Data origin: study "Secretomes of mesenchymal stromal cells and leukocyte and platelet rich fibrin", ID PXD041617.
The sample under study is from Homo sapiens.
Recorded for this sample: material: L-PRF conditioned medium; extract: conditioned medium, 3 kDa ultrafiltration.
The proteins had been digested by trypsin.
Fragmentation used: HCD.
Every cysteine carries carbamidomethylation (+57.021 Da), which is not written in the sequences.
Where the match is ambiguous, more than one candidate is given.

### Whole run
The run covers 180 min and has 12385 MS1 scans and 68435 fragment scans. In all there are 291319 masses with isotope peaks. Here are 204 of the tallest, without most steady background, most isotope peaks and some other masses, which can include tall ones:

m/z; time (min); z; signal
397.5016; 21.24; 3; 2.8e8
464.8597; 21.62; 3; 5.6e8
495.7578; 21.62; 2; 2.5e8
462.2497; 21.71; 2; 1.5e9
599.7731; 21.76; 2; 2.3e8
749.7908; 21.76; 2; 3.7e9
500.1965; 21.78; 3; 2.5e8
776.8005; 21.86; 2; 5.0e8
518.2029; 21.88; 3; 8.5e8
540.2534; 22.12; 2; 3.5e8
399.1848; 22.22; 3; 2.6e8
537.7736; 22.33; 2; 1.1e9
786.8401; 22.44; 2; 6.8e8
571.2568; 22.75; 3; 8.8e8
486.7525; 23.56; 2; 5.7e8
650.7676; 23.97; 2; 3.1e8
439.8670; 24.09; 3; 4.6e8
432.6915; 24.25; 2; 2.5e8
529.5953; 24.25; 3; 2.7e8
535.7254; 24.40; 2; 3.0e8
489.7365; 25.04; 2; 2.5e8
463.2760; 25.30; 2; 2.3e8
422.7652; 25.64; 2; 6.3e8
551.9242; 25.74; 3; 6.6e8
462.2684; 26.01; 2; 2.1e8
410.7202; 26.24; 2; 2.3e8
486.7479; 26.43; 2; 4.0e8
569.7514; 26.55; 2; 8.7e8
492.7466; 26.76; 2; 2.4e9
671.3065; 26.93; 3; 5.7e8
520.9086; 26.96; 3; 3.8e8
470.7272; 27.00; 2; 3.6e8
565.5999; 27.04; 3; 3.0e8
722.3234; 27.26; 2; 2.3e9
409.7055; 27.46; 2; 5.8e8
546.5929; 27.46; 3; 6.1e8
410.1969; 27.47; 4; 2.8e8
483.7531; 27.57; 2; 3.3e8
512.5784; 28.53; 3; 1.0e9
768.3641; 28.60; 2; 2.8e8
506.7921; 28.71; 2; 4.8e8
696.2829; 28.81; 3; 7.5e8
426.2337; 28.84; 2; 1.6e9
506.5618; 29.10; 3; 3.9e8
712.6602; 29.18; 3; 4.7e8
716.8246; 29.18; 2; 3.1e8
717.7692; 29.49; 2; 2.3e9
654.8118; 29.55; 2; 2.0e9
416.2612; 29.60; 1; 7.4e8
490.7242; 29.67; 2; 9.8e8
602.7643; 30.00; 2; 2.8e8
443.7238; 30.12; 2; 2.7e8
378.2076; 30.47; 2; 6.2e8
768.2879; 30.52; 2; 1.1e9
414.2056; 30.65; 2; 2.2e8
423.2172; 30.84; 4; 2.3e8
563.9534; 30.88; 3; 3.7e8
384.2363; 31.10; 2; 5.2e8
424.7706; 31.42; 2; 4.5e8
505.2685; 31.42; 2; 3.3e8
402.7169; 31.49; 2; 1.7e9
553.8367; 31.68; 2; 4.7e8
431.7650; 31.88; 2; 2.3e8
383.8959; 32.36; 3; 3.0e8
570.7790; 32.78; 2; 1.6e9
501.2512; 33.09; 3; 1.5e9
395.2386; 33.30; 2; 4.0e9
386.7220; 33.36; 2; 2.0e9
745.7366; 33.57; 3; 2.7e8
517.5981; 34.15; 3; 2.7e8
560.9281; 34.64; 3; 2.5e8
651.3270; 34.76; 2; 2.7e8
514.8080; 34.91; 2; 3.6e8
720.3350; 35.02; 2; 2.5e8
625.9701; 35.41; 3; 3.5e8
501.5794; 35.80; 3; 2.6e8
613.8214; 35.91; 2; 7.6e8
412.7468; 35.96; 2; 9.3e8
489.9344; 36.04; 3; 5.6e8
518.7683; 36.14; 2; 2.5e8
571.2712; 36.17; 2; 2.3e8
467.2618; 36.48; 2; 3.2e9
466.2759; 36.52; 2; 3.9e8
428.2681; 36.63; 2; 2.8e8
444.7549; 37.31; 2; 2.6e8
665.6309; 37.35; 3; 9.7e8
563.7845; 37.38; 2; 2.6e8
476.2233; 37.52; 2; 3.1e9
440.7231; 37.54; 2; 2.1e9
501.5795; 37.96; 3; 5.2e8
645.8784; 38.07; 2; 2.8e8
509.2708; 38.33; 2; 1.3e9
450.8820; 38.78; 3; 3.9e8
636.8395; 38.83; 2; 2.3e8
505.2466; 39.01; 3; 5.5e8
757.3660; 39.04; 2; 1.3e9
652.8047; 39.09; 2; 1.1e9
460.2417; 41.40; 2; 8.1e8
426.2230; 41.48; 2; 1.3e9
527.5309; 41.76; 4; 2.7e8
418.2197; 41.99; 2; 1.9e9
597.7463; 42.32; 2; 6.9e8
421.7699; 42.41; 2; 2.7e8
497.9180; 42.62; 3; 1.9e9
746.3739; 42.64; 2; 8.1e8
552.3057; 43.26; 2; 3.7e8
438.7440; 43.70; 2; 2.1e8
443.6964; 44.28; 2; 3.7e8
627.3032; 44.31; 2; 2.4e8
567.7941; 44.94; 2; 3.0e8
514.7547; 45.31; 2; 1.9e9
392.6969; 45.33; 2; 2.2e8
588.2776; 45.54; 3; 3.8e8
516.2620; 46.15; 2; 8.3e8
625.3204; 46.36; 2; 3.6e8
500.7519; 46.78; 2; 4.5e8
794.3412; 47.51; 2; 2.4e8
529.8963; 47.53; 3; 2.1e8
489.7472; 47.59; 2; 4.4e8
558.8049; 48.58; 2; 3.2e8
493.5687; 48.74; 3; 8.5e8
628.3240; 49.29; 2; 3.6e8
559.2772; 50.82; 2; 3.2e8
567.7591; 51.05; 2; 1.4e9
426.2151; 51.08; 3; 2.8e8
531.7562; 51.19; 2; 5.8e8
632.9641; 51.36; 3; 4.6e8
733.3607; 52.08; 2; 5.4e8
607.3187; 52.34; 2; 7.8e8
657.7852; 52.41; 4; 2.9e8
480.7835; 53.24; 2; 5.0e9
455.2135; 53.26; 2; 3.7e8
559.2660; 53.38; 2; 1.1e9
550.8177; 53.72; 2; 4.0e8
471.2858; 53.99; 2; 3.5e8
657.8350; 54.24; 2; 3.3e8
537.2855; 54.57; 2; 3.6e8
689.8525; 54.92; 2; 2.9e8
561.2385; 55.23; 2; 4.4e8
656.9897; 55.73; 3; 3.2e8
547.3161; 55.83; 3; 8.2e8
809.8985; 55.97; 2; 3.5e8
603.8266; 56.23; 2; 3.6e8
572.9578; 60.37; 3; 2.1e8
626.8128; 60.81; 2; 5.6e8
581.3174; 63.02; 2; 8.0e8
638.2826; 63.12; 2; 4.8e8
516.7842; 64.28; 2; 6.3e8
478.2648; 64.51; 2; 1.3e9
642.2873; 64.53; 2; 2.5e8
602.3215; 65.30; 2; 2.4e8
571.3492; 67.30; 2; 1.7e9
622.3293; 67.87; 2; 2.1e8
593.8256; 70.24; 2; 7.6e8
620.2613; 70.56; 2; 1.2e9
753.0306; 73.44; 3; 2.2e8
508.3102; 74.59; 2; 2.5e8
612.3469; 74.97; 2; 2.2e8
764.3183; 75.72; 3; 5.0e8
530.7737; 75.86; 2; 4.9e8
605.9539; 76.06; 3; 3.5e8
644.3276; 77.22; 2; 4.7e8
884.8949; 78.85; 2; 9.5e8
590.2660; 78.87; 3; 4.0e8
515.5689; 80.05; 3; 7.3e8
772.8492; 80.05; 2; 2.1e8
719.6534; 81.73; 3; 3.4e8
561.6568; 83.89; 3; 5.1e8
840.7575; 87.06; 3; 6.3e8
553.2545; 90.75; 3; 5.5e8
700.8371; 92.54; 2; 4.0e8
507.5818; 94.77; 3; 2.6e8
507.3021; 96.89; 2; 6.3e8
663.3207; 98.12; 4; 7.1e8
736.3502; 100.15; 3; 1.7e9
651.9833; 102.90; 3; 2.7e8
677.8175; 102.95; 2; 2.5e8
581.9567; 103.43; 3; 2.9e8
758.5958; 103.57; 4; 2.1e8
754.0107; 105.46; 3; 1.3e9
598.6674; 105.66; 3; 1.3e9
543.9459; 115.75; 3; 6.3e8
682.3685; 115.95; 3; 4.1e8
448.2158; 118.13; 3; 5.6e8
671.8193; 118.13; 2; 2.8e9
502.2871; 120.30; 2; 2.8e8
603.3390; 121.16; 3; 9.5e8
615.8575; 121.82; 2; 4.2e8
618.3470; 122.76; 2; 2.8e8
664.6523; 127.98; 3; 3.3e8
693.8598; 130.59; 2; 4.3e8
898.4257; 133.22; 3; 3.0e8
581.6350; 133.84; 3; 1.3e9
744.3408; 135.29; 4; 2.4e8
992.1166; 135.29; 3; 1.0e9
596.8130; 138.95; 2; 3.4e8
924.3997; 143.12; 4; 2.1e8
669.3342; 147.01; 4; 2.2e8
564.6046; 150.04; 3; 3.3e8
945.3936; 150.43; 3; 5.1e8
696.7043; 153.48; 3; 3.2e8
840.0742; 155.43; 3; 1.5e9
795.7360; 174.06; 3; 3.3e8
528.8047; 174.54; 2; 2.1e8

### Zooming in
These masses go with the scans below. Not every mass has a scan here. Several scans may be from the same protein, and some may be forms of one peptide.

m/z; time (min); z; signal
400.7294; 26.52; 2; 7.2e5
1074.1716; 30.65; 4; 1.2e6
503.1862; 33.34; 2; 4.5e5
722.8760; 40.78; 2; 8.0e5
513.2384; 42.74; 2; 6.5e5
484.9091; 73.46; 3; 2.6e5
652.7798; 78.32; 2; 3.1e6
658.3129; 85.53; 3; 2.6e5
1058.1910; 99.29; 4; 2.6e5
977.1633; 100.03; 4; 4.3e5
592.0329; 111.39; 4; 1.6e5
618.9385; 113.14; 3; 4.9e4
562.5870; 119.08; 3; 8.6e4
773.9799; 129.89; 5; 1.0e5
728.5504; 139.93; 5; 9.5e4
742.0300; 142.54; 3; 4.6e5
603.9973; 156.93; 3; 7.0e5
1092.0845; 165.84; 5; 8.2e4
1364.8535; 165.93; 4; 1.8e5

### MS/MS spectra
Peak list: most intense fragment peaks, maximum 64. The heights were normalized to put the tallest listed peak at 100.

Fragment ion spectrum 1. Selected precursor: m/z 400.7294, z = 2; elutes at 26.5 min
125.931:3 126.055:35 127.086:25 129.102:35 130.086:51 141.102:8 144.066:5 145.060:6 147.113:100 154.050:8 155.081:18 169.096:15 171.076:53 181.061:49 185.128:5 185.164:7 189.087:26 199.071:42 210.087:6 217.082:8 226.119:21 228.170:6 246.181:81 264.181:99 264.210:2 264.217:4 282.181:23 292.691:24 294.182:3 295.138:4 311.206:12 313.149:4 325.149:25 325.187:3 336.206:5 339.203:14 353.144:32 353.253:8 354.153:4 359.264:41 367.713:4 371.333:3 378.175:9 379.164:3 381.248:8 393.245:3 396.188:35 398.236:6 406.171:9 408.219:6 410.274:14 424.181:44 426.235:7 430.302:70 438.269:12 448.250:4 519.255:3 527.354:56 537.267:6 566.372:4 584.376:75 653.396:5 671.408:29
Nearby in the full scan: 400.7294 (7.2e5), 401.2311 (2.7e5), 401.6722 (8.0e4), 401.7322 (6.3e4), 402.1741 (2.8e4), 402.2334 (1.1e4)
Peak assignments:
y1 +K 147.113
y2 +V 246.181
y3 +L 359.264
y4 +A 430.302
y5 +P 527.354
y5(2+) 264.181
y6 +G 584.376
y6(2+) 292.691
y7 +S 671.408
y7(2+) 336.206
b2 +ES 217.082
y1-18 129.102
y1-17 130.086
y2-18 228.170
y7-18 653.396
b2-18 199.071
b4-18 353.144
b5-18 424.181
b6-18 537.267
a2 189.087
int GP-28 127.086
int PA-28 141.102
int SG 145.060
int GP 155.081
int PA 169.096
int AL 185.128
int GPA 226.119
int PAL 282.181
int SGPA 313.149
int GPAL 339.203
int PALV 381.248
Likeliest peptide: ESGPALVK (99%)
Protein: Immunoglobulin mu heavy chain (P0DOX6) (or a close relative)

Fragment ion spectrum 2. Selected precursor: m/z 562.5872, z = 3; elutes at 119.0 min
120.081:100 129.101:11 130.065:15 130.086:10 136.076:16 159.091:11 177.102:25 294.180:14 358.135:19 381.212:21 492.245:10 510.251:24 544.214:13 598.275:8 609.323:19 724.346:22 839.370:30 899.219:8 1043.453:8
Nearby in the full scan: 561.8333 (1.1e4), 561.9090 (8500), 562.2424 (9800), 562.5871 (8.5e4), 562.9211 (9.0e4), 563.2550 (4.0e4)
Peak assignments:
y2 +FK 294.180
y3 +S 381.212
y4 +E 510.251
y5 +V 609.323
y6 +D 724.346
y7 +D 839.370
y9 +GF 1043.453
b3 +DNQ 358.135
b4 +W 544.214
y1-18 129.101
y1-17 130.086
y4-18 492.245
immonium F 120.081
immonium W 159.091
Likeliest peptide: DNQWVGFDDVESFK (99%)
Protein: Chitotriosidase-1 (CHIT1, Q13231)

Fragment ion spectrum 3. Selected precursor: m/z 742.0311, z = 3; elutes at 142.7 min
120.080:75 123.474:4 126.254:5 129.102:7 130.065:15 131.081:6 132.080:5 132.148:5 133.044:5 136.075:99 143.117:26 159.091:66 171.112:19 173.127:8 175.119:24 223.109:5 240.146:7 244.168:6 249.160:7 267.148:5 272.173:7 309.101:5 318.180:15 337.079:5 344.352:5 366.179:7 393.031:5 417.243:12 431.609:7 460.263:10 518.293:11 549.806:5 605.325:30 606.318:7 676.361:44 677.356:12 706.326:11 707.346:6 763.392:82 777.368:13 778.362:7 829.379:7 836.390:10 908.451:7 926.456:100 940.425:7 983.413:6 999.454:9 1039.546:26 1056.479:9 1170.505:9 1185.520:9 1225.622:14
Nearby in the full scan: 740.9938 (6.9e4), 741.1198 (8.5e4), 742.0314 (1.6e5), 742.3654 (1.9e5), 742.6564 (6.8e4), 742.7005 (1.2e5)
Peak assignments:
y1 +R 175.119
y3 +LE 417.243
y4 +T 518.293
y5 +S 605.325
y6 +A 676.361
y7 +S 763.392
y8 +Y 926.456
y9 +I 1039.546
y10 +W 1225.622
b2 +AV 171.112
b3 +F 318.180
b7 707.346
b8 +E 836.390
b9 +Y 999.454
b10 +W 1185.520
y8-18 908.451
a2 143.117
int FFA 366.179
immonium F 120.080
immonium Y 136.075
immonium W 159.091
Likeliest peptide: AVFFAGNEYWIYSASTLER (99%)
Protein: 72 kDa type IV collagenase (MMP2, P08253)

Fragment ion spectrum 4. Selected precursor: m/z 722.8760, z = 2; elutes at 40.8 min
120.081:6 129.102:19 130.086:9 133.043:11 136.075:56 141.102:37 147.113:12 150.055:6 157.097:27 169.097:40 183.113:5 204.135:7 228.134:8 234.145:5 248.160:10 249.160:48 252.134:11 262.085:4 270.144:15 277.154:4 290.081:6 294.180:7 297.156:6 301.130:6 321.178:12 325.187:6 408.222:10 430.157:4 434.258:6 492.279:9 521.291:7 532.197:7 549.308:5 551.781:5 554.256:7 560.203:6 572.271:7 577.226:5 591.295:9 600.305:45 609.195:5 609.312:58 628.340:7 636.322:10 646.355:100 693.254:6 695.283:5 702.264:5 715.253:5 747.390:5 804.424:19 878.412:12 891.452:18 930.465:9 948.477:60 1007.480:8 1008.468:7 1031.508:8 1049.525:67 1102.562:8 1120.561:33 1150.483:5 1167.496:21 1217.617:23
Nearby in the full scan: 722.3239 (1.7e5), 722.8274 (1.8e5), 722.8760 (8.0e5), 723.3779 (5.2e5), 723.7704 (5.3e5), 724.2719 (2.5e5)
Peak assignments:
y1 +K 147.113
y2 +T 248.160
y4 +PF 492.279
y5 +G 549.308
y6 +P 646.355
y8 +GT 804.424
y9 +S 891.452
y10 +G 948.477
y11 +T 1049.525
y12 +A 1120.561
y13 +P 1217.617
y13(2+) 609.312
b2 +VG 157.097
b3 +A 228.134
b4 +P 325.187
y1-17 130.086
y6-18 628.340
y10-18 930.465
y11-18 1031.508
y12-18(2+) 551.781
y13-18(2+) 600.305
y14-17(2+) 636.322
a2 129.102
int AP-28 141.102
int AP 169.097
int PGP 252.134
int PAT 270.144
int GAPA 297.156
immonium F 120.081
Likeliest peptide: VGAPATGSGTPGPFTK (99%)
Protein: Chitotriosidase-1 (CHIT1, Q13231)

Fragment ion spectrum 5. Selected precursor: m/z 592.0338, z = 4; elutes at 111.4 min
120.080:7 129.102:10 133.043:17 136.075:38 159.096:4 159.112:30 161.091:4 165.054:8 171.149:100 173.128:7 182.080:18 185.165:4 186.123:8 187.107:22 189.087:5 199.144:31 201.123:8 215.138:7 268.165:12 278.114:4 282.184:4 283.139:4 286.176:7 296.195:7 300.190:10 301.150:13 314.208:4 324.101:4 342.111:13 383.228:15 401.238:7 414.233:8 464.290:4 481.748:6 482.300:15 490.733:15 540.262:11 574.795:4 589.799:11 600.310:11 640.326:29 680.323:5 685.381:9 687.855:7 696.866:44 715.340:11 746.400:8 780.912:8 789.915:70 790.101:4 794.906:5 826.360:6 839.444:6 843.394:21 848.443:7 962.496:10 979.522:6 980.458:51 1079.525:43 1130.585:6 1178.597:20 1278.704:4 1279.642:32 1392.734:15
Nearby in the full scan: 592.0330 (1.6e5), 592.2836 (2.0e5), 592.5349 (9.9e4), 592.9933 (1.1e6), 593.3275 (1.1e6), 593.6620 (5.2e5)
Peak assignments:
y1 +Y 182.080
y2 +C 342.111
b2 +ST 189.087
b7 685.381
b8 +Y 848.443
b9 +N 962.496
b9(2+) 481.748
b11(2+) +VS 574.795
b14(2+) +LVM 746.400
b15(2+) +S 789.915
y2-18 324.101
b11-18 1130.585
b15-18(2+) 780.912
a2 161.091
int NVS-18 283.139
int VSL 300.190
int NVS 301.150
int NVSL 414.233
immonium C(cam) 133.043
immonium Y 136.075
Likeliest peptide: STGKPTLYNVSLVMSDTAGTCY (70%); else STGKPTLYNVSLIMSDTGGTCY (20%)
More than one peptide fits the precursor and some of the fragments.
Protein: Immunoglobulin mu heavy chain (P0DOX6), if the peptide is right

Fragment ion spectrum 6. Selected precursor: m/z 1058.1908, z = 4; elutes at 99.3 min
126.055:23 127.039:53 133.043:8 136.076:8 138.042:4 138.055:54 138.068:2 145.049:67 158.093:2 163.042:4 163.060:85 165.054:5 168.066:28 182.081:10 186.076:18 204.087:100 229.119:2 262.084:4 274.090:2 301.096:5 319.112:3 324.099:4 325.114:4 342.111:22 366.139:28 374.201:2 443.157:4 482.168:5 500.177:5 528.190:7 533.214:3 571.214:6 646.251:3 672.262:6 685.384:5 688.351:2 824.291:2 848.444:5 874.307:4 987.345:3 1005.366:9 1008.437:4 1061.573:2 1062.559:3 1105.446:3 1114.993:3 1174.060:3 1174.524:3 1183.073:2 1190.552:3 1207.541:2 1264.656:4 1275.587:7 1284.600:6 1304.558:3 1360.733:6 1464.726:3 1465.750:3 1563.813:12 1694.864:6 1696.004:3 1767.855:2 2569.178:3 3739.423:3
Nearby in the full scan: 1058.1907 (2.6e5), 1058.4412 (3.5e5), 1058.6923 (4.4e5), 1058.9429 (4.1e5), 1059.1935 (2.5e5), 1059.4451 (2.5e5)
Peak assignments:
y1 +Y 182.081
y2 +C 342.111
y3 +T 443.157
y4 +G 500.177
y5 +A 571.214
y6 +T 672.262
y8 +SD 874.307
y9 +M 1005.366
y12 +SLV 1304.558
b4 374.201
b7 +PTL 685.384
b8 +Y 848.444
b10 +NV 1061.573
b13 +SLV 1360.733
y2-18 324.099
y4-18 482.168
y9-18 987.345
HexNAc fragment oxonium 138.055
HexNAc-2H2O oxonium 168.066
HexNAc-H2O oxonium 186.076
HexNAc oxonium 204.087
HexHexNAc oxonium 366.139
Hex2HexNAc oxonium 528.190
Y0(2+) 1183.073
Y1(2+) 1284.600
int TC 262.084
immonium C(cam) 133.043
immonium Y 136.076
Likeliest peptide: STGKPTLYN[+1864.6342]VSLVMSDTAGTCY (90%)
Protein: Immunoglobulin mu heavy chain (P0DOX6)

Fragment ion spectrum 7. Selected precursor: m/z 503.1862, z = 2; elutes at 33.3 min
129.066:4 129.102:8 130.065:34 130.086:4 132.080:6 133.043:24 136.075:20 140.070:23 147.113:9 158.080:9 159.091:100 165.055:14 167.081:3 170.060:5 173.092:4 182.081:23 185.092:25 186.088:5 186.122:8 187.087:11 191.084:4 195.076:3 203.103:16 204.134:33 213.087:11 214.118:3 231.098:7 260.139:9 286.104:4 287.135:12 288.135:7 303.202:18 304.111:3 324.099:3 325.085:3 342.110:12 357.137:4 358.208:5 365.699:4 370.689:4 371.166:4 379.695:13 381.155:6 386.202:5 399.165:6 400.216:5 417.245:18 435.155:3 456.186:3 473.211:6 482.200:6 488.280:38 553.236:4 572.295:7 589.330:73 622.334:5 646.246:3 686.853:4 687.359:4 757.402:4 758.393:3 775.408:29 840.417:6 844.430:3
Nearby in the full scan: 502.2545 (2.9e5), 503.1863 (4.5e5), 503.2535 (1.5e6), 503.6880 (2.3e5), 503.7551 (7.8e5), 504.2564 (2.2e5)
Peak assignments:
y1 +Y 182.081
y2 +C 342.110
b4 435.155
y2-18 324.099
b7-18 646.246
a2 191.084
immonium C(cam) 133.043
immonium Y 136.075
Likeliest peptide: MSDTAGTCY (70%); else another sequence or form (30%)
Protein: Immunoglobulin mu heavy chain (P0DOX6), if the peptide is right

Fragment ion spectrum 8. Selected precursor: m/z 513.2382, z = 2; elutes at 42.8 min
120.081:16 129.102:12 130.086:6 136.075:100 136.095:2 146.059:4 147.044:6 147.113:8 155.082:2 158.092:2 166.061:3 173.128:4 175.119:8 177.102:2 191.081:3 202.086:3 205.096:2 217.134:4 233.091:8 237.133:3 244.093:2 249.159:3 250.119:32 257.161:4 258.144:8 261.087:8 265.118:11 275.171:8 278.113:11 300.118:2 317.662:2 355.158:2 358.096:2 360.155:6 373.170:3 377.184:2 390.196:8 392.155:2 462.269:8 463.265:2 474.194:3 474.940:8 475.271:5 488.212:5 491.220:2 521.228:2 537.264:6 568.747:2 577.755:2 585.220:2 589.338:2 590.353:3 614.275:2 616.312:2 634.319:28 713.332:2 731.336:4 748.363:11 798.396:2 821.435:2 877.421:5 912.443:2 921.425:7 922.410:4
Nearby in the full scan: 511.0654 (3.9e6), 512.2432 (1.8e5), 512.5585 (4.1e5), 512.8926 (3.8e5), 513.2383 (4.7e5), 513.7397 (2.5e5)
Peak assignments:
y1 +K 147.113
y2 +Q 275.171
y3 +D 390.196
y4 +F 537.264
y5 +P 634.319
y5(2+) 317.662
y6 +N 748.363
b2 +NY 278.113
b3 +N 392.155
y1-18 129.102
y1-17 130.086
y2-18 257.161
y2-17 258.144
y3-17 373.170
y5-18 616.312
y6-17 731.336
b2-17 261.087
a2 250.119
int DQ 244.093
int PFD 360.155
int PFDQ 488.212
immonium F 120.081
immonium Y 136.075
Likeliest peptide: NYNPFDQK (99%)
Protein: Olfactomedin-4 (OLFM4, Q6UX06)

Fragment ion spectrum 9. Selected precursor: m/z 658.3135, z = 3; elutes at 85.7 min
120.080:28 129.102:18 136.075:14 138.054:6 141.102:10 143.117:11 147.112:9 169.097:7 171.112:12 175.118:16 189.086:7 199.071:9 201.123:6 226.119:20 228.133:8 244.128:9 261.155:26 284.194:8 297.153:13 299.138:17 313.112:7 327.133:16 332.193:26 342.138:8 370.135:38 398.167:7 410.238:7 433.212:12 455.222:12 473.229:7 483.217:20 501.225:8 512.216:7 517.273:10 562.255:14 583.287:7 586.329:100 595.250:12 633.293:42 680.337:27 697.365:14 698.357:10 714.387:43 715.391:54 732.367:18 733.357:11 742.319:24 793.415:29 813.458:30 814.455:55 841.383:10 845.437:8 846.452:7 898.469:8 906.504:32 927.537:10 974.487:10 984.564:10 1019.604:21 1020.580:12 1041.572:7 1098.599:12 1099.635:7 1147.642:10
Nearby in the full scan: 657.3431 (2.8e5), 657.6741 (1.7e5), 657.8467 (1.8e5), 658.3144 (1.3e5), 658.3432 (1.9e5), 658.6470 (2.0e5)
Peak assignments:
y1 +K 147.112
y5 595.250
y6 +F 742.319
y7 +V 841.383
b2 +LF 261.155
b4 +QQ 517.273
y1-18 129.102
immonium F 120.080
Likeliest peptide: LFQQSCPTGLVFSNSCK (90%)
Protein: Chitotriosidase-1 (CHIT1, Q13231)
Another precursor seems to contribute: AVILQGSNDVELVAEGNSR (3+, m/z 657.68): b2 171.112, y1 175.118, b3 284.194, y4 433.212, y5 562.255, y6 633.293, y8 845.437, y9 974.487

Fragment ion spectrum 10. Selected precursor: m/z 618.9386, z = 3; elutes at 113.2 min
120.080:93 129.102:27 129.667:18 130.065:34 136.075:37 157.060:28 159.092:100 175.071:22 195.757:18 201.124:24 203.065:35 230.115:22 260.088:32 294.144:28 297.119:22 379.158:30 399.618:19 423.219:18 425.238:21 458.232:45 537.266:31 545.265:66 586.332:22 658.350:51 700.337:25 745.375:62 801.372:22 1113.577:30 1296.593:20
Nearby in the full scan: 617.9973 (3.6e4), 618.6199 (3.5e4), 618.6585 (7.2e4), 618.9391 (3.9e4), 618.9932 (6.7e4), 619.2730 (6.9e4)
Peak assignments:
y3 +FEK 423.219
y4 +N 537.266
y5 +Y 700.337
y6 +T 801.372
b2 +SD 203.065
b3 +G 260.088
y1-18 129.102
a2 175.071
int TYN 379.158
immonium F 120.080
immonium Y 136.075
immonium W 159.092
Likeliest peptide: SDGFLWCSTTYNFEK (90%)
Protein: 72 kDa type IV collagenase (MMP2, P08253)

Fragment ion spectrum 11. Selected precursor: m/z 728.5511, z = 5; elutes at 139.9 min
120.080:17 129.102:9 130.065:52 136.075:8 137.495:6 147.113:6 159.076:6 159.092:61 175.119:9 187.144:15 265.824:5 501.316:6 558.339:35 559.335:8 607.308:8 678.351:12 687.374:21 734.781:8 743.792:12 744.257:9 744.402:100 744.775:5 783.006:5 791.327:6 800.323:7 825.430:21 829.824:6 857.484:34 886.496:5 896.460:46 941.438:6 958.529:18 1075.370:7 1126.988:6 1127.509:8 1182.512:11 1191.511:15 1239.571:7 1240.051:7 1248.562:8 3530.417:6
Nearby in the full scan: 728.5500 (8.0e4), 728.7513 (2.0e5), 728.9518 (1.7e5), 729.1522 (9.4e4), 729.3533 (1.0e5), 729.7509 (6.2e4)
Peak assignments:
y1 +R 175.119
y4 +QVV 501.316
y5 +G 558.339
y6 +E 687.374
y7 +G 744.402
y8 +L 857.484
y9 +T 958.529
b6 607.308
b7 +A 678.351
b8 +F 825.430
b9 +A 896.460
b23(2+) 1126.988
b24(2+) +E 1191.511
b24-18(2+) 1182.512
int GT 159.076
immonium F 120.080
immonium W 159.092
Likeliest peptide: DGLLAHAFAPGTGVGGDSHFDDDELWTLGEGQVVR (90%)
Protein: 72 kDa type IV collagenase (MMP2, P08253)

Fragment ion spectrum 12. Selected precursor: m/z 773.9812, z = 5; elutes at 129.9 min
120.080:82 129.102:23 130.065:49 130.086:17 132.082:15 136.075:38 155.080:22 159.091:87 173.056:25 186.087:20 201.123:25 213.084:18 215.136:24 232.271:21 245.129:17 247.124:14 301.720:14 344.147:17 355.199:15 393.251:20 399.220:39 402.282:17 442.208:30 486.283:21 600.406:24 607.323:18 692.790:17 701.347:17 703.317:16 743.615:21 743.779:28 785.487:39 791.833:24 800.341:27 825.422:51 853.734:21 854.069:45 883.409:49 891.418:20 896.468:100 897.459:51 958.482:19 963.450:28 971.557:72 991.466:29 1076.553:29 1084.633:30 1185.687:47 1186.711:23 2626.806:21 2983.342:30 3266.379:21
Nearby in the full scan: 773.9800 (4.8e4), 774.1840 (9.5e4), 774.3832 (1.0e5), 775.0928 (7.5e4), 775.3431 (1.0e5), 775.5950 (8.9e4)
Against scan 11, the neutral mass is about 227.15 Da heavier. The peaks in common include that scan's b6, b8 and b9. Moved by the same mass: scan 11's y5 to 785.487 (y7 here), y7 to 971.557 (y9 here), y8 to 1084.633 (y10 here), y9 to 1185.687 (y11 here).
Peak assignments:
y3 +RVK 402.282
y5 +VV 600.406
y7 +GQ 785.487
y7(2+) 393.251
y9 +GE 971.557
y9(2+) 486.283
y10 +L 1084.633
y11 +T 1185.687
y23(3+) 853.734
b2 +DG 173.056
b4 +LL 399.220
b6 +AH 607.323
b8 +AF 825.422
b9 +A 896.468
y1-18 129.102
y1-17 130.086
int PG 155.080
int GQ 186.087
int TL 215.136
immonium F 120.080
immonium W 159.091
y23(3+) iso1 854.069
Likeliest peptide: DGLLAHAFAPGTGVGGDSHFDDDELWTLGEGQVVRVK (90%)
Protein: 72 kDa type IV collagenase (MMP2, P08253)

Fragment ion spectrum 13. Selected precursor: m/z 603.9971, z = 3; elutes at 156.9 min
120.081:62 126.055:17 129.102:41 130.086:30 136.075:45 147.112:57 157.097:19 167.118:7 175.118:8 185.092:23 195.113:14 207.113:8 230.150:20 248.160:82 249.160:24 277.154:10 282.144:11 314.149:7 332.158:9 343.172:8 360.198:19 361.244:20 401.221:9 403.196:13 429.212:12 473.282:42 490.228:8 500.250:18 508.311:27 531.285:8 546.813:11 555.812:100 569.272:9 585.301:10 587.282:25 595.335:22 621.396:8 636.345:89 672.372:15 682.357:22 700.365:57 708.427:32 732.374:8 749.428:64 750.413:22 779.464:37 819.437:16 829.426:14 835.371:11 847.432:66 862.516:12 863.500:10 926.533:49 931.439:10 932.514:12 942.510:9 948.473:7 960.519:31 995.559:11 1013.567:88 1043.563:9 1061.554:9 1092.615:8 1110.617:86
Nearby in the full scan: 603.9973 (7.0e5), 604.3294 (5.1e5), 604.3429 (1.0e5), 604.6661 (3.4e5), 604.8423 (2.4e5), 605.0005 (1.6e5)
Peak assignments:
y1 +R 175.118
y3 +NA 360.198
y4 +I 473.282
y5 +Y 636.345
y6 +L 749.428
y7 +L 862.516
b2 +LY 277.154
b8 948.473
b9 +L 1061.554
y3-17 343.172
b8-17 931.439
a2 249.160
immonium Y 136.075
Likeliest peptide: LYNTLDDLLLYINAR (99%)
Protein: Olfactomedin-4 (OLFM4, Q6UX06)

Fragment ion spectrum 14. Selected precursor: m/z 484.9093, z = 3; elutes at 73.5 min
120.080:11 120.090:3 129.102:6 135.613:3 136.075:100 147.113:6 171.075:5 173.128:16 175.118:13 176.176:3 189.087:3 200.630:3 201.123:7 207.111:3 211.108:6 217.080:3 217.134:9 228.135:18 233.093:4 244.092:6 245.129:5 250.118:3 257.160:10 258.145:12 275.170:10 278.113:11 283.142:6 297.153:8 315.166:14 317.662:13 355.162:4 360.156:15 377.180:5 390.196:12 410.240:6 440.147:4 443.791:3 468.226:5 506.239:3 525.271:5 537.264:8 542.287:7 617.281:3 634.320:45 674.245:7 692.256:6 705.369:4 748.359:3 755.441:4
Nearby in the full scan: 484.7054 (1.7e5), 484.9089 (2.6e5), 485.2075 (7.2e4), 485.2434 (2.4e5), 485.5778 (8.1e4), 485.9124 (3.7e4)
Relative to scan 8, this peptide measures about 427.24 Da heavier. Shared peaks include scan 8's y1, y2, y3, y4, y5, y5(2+) and y6.
Peak assignments:
y1 +K 147.113
y2 +Q 275.170
y3 +D 390.196
y4 +F 537.264
y5 +P 634.320
y5(2+) 317.662
y6 +N 748.359
b2 +VQ 228.135
b3 +S 315.166
b5 +IN 542.287
y1-18 129.102
y2-18 257.160
y2-17 258.145
y5-17 617.281
b2-17 211.108
b3-18 297.153
b4-18 410.240
b5-17 525.271
int SI-28 173.128
int SI 201.123
int PF-28 217.134
int DQ 244.092
int PF 245.129
int NY-28 250.118
int NY 278.113
int PFD 360.156
immonium F 120.080
immonium Y 136.075
Likeliest peptide: VQSINYNPFDQK (99%)
Protein: Olfactomedin-4 (OLFM4, Q6UX06)

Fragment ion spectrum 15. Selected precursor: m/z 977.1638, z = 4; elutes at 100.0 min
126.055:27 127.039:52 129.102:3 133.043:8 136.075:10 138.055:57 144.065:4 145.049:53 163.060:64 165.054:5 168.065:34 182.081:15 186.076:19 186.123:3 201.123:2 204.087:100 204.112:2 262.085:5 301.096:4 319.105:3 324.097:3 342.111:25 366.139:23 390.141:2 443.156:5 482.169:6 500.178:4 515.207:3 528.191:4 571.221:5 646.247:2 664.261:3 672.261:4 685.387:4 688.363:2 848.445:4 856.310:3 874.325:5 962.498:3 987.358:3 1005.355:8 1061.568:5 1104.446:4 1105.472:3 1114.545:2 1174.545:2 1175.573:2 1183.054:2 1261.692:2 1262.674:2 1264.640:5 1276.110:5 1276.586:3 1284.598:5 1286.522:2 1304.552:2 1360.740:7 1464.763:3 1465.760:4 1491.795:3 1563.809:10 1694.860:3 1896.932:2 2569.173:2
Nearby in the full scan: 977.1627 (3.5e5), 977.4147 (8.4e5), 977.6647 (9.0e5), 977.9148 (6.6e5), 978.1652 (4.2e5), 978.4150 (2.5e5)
Peak assignments:
y1 +Y 182.081
y2 +C 342.111
y3 +T 443.156
y4 +G 500.178
y5 +A 571.221
y6 +T 672.261
y8 +SD 874.325
y9 +M 1005.355
y10 +V 1104.446
y12 +SL 1304.552
b7 685.387
b8 +Y 848.445
b9 +N 962.498
b10 +V 1061.568
b12 +SL 1261.692
b13 +V 1360.740
b14 +M 1491.795
y4-18 482.169
y8-18 856.310
y9-18 987.358
y12-18 1286.522
HexNAc fragment oxonium 138.055
HexNAc fragment oxonium 144.065
HexNAc-2H2O oxonium 168.065
HexNAc-H2O oxonium 186.076
HexNAc oxonium 204.087
HexHexNAc oxonium 366.139
Hex2HexNAc oxonium 528.191
Y0(2+) 1183.054
Y1(2+) 1284.598
int GK 186.123
int SL 201.123
int TC 262.085
int GTC-18 301.096
int GTC 319.105
int AGTC 390.141
int PTLYNV 688.363
immonium C(cam) 133.043
immonium Y 136.075
Likeliest peptide: STGKPTLYN[+1540.5285]VSLVMSDTAGTCY (90%)
Protein: Immunoglobulin mu heavy chain (P0DOX6)

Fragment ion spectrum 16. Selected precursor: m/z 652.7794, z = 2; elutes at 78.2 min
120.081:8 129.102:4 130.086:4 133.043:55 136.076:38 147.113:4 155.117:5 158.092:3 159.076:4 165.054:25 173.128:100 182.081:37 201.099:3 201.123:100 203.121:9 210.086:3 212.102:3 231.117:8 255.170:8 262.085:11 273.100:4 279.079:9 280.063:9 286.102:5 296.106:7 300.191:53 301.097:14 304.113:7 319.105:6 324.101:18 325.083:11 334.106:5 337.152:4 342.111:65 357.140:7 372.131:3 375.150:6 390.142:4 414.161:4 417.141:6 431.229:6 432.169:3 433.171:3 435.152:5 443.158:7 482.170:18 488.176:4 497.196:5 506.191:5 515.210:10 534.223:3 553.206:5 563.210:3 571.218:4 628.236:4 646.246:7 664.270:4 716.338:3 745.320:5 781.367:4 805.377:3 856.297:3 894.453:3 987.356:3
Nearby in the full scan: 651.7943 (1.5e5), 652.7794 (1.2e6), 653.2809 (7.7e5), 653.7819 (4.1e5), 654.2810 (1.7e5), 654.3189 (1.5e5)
Peak assignments:
y1 +Y 182.081
y2 +C 342.111
y3 +T 443.158
y5 +AG 571.218
b2 +SL 201.123
b3 +V 300.191
b4 +M 431.229
b8 805.377
y2-18 324.101
y4-18 482.170
y5-18 553.206
y9-18 987.356
a2 173.128
int GT 159.076
int VM-28 203.121
int VM 231.117
int TC 262.085
int SDT-18 286.102
int GTC-18 301.097
int SDT 304.113
int GTC 319.105
int MSD 334.106
int SDTA 375.150
int AGTC 390.142
int VMSD 433.171
int MSDT 435.152
immonium C(cam) 133.043
immonium Y 136.076
Likeliest peptide: SLVMSDTAGTCY (99%)
Protein: Immunoglobulin mu heavy chain (P0DOX6)

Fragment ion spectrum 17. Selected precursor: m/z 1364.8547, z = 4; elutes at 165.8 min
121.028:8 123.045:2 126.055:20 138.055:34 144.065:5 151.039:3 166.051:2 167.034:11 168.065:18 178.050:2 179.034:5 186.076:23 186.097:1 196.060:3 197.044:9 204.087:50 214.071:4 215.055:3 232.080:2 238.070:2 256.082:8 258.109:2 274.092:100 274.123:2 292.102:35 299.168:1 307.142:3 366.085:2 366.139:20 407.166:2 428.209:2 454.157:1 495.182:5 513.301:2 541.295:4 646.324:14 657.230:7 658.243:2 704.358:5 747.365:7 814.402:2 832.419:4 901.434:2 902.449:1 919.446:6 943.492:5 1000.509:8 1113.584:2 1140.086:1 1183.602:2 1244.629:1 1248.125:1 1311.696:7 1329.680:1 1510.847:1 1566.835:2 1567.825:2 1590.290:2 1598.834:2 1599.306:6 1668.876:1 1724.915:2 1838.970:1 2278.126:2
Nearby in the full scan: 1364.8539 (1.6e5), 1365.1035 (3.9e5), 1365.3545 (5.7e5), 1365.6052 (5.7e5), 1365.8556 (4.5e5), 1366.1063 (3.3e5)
Peak assignments:
y2 +CK 307.142
y5 +PEI 646.324
y6 +T 747.365
y8 +PV 943.492
y9 +G 1000.509
y10 +L 1113.584
y12 +PT 1311.696
y15 +GPT 1566.835
y17 +GT 1724.915
y22 2278.126
b3 +GIQ 299.168
b4 +E 428.209
b5 +L 541.295
b6 +Y 704.358
b8 +GA 832.419
b9 +S 919.446
b12 +PDI 1244.629
b8-18 814.402
b9-18 901.434
a5 513.301
HexNAc fragment oxonium 138.055
HexNAc fragment oxonium 144.065
HexNAc-2H2O oxonium 168.065
HexNAc-H2O oxonium 186.076
HexNAc oxonium 204.087
NeuAc-H2O oxonium 274.092
NeuAc oxonium 292.102
HexHexNAc oxonium 366.139
HexHexNAcNeuAc oxonium 657.230
Y0(2+) 1598.834
int QE 258.109
int IC 274.123
y15 iso1 1567.825
Likeliest peptide: GIQELYGASPDIDLGTGPTPTLGPVTPEICK + O-linked sugar of composition HexNAc3Hex3NeuAc4 (+2259.778 Da) (site open) (90%)
Protein: 72 kDa type IV collagenase (MMP2, P08253)

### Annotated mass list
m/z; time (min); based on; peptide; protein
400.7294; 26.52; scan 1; ESGPALVK; Immunoglobulin mu heavy chain (P0DOX6) (or a close relative)
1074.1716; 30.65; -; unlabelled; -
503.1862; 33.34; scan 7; MSDTAGTCY (uncertain); Immunoglobulin mu heavy chain (P0DOX6), if the peptide is right
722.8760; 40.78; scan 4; VGAPATGSGTPGPFTK; CHIT1
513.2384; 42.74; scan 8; NYNPFDQK; OLFM4
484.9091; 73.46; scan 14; VQSINYNPFDQK; OLFM4
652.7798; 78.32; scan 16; SLVMSDTAGTCY; Immunoglobulin mu heavy chain (P0DOX6)
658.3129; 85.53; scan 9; LFQQSCPTGLVFSNSCK; CHIT1
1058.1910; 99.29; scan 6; STGKPTLYN[+1864.6342]VSLVMSDTAGTCY; Immunoglobulin mu heavy chain (P0DOX6)
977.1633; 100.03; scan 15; STGKPTLYN[+1540.5285]VSLVMSDTAGTCY; Immunoglobulin mu heavy chain (P0DOX6)
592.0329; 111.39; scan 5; STGKPTLYNVSLVMSDTAGTCY (uncertain); Immunoglobulin mu heavy chain (P0DOX6), if the peptide is right
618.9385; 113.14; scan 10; SDGFLWCSTTYNFEK; MMP2
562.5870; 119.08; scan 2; DNQWVGFDDVESFK; CHIT1
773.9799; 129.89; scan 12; DGLLAHAFAPGTGVGGDSHFDDDELWTLGEGQVVRVK; MMP2
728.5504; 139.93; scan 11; DGLLAHAFAPGTGVGGDSHFDDDELWTLGEGQVVR; MMP2
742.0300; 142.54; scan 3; AVFFAGNEYWIYSASTLER; MMP2
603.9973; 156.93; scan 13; LYNTLDDLLLYINAR; OLFM4
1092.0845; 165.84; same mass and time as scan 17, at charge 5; GIQELYGASPDIDLGTGPTPTLGPVTPEICK with O-linked sugar of composition HexNAc3Hex3NeuAc4 (+2259.778 Da) (unlocalised); MMP2
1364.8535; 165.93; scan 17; GIQELYGASPDIDLGTGPTPTLGPVTPEICK with O-linked sugar of composition HexNAc3Hex3NeuAc4 (+2259.778 Da); the site is not settled; MMP2

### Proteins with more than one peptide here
- Scans 1, 6, 15 and 16: 3 peptides of Immunoglobulin mu heavy chain (P0DOX6). These scans cover residues 6-13 and 555-576 of its 576 residues. 1 of the peptides could also come from a close relative. Scans 5 and 7 may belong here too.
- Scans 2, 4 and 9: 3 peptides of Chitotriosidase-1 (CHIT1, Q13231). These scans cover residues 281-296, 328-341 and 445-461 of its 466 residues.
- Scans 3, 10, 11, 12 and 17: 5 peptides of 72 kDa type IV collagenase (MMP2, P08253). These scans cover residues 188-224, 253-267, 440-470 and 532-550 of its 660 residues.
- Scans 8, 13 and 14: 3 peptides of Olfactomedin-4 (OLFM4, Q6UX06). These scans cover residues 305-319 and 478-489 of its 510 residues.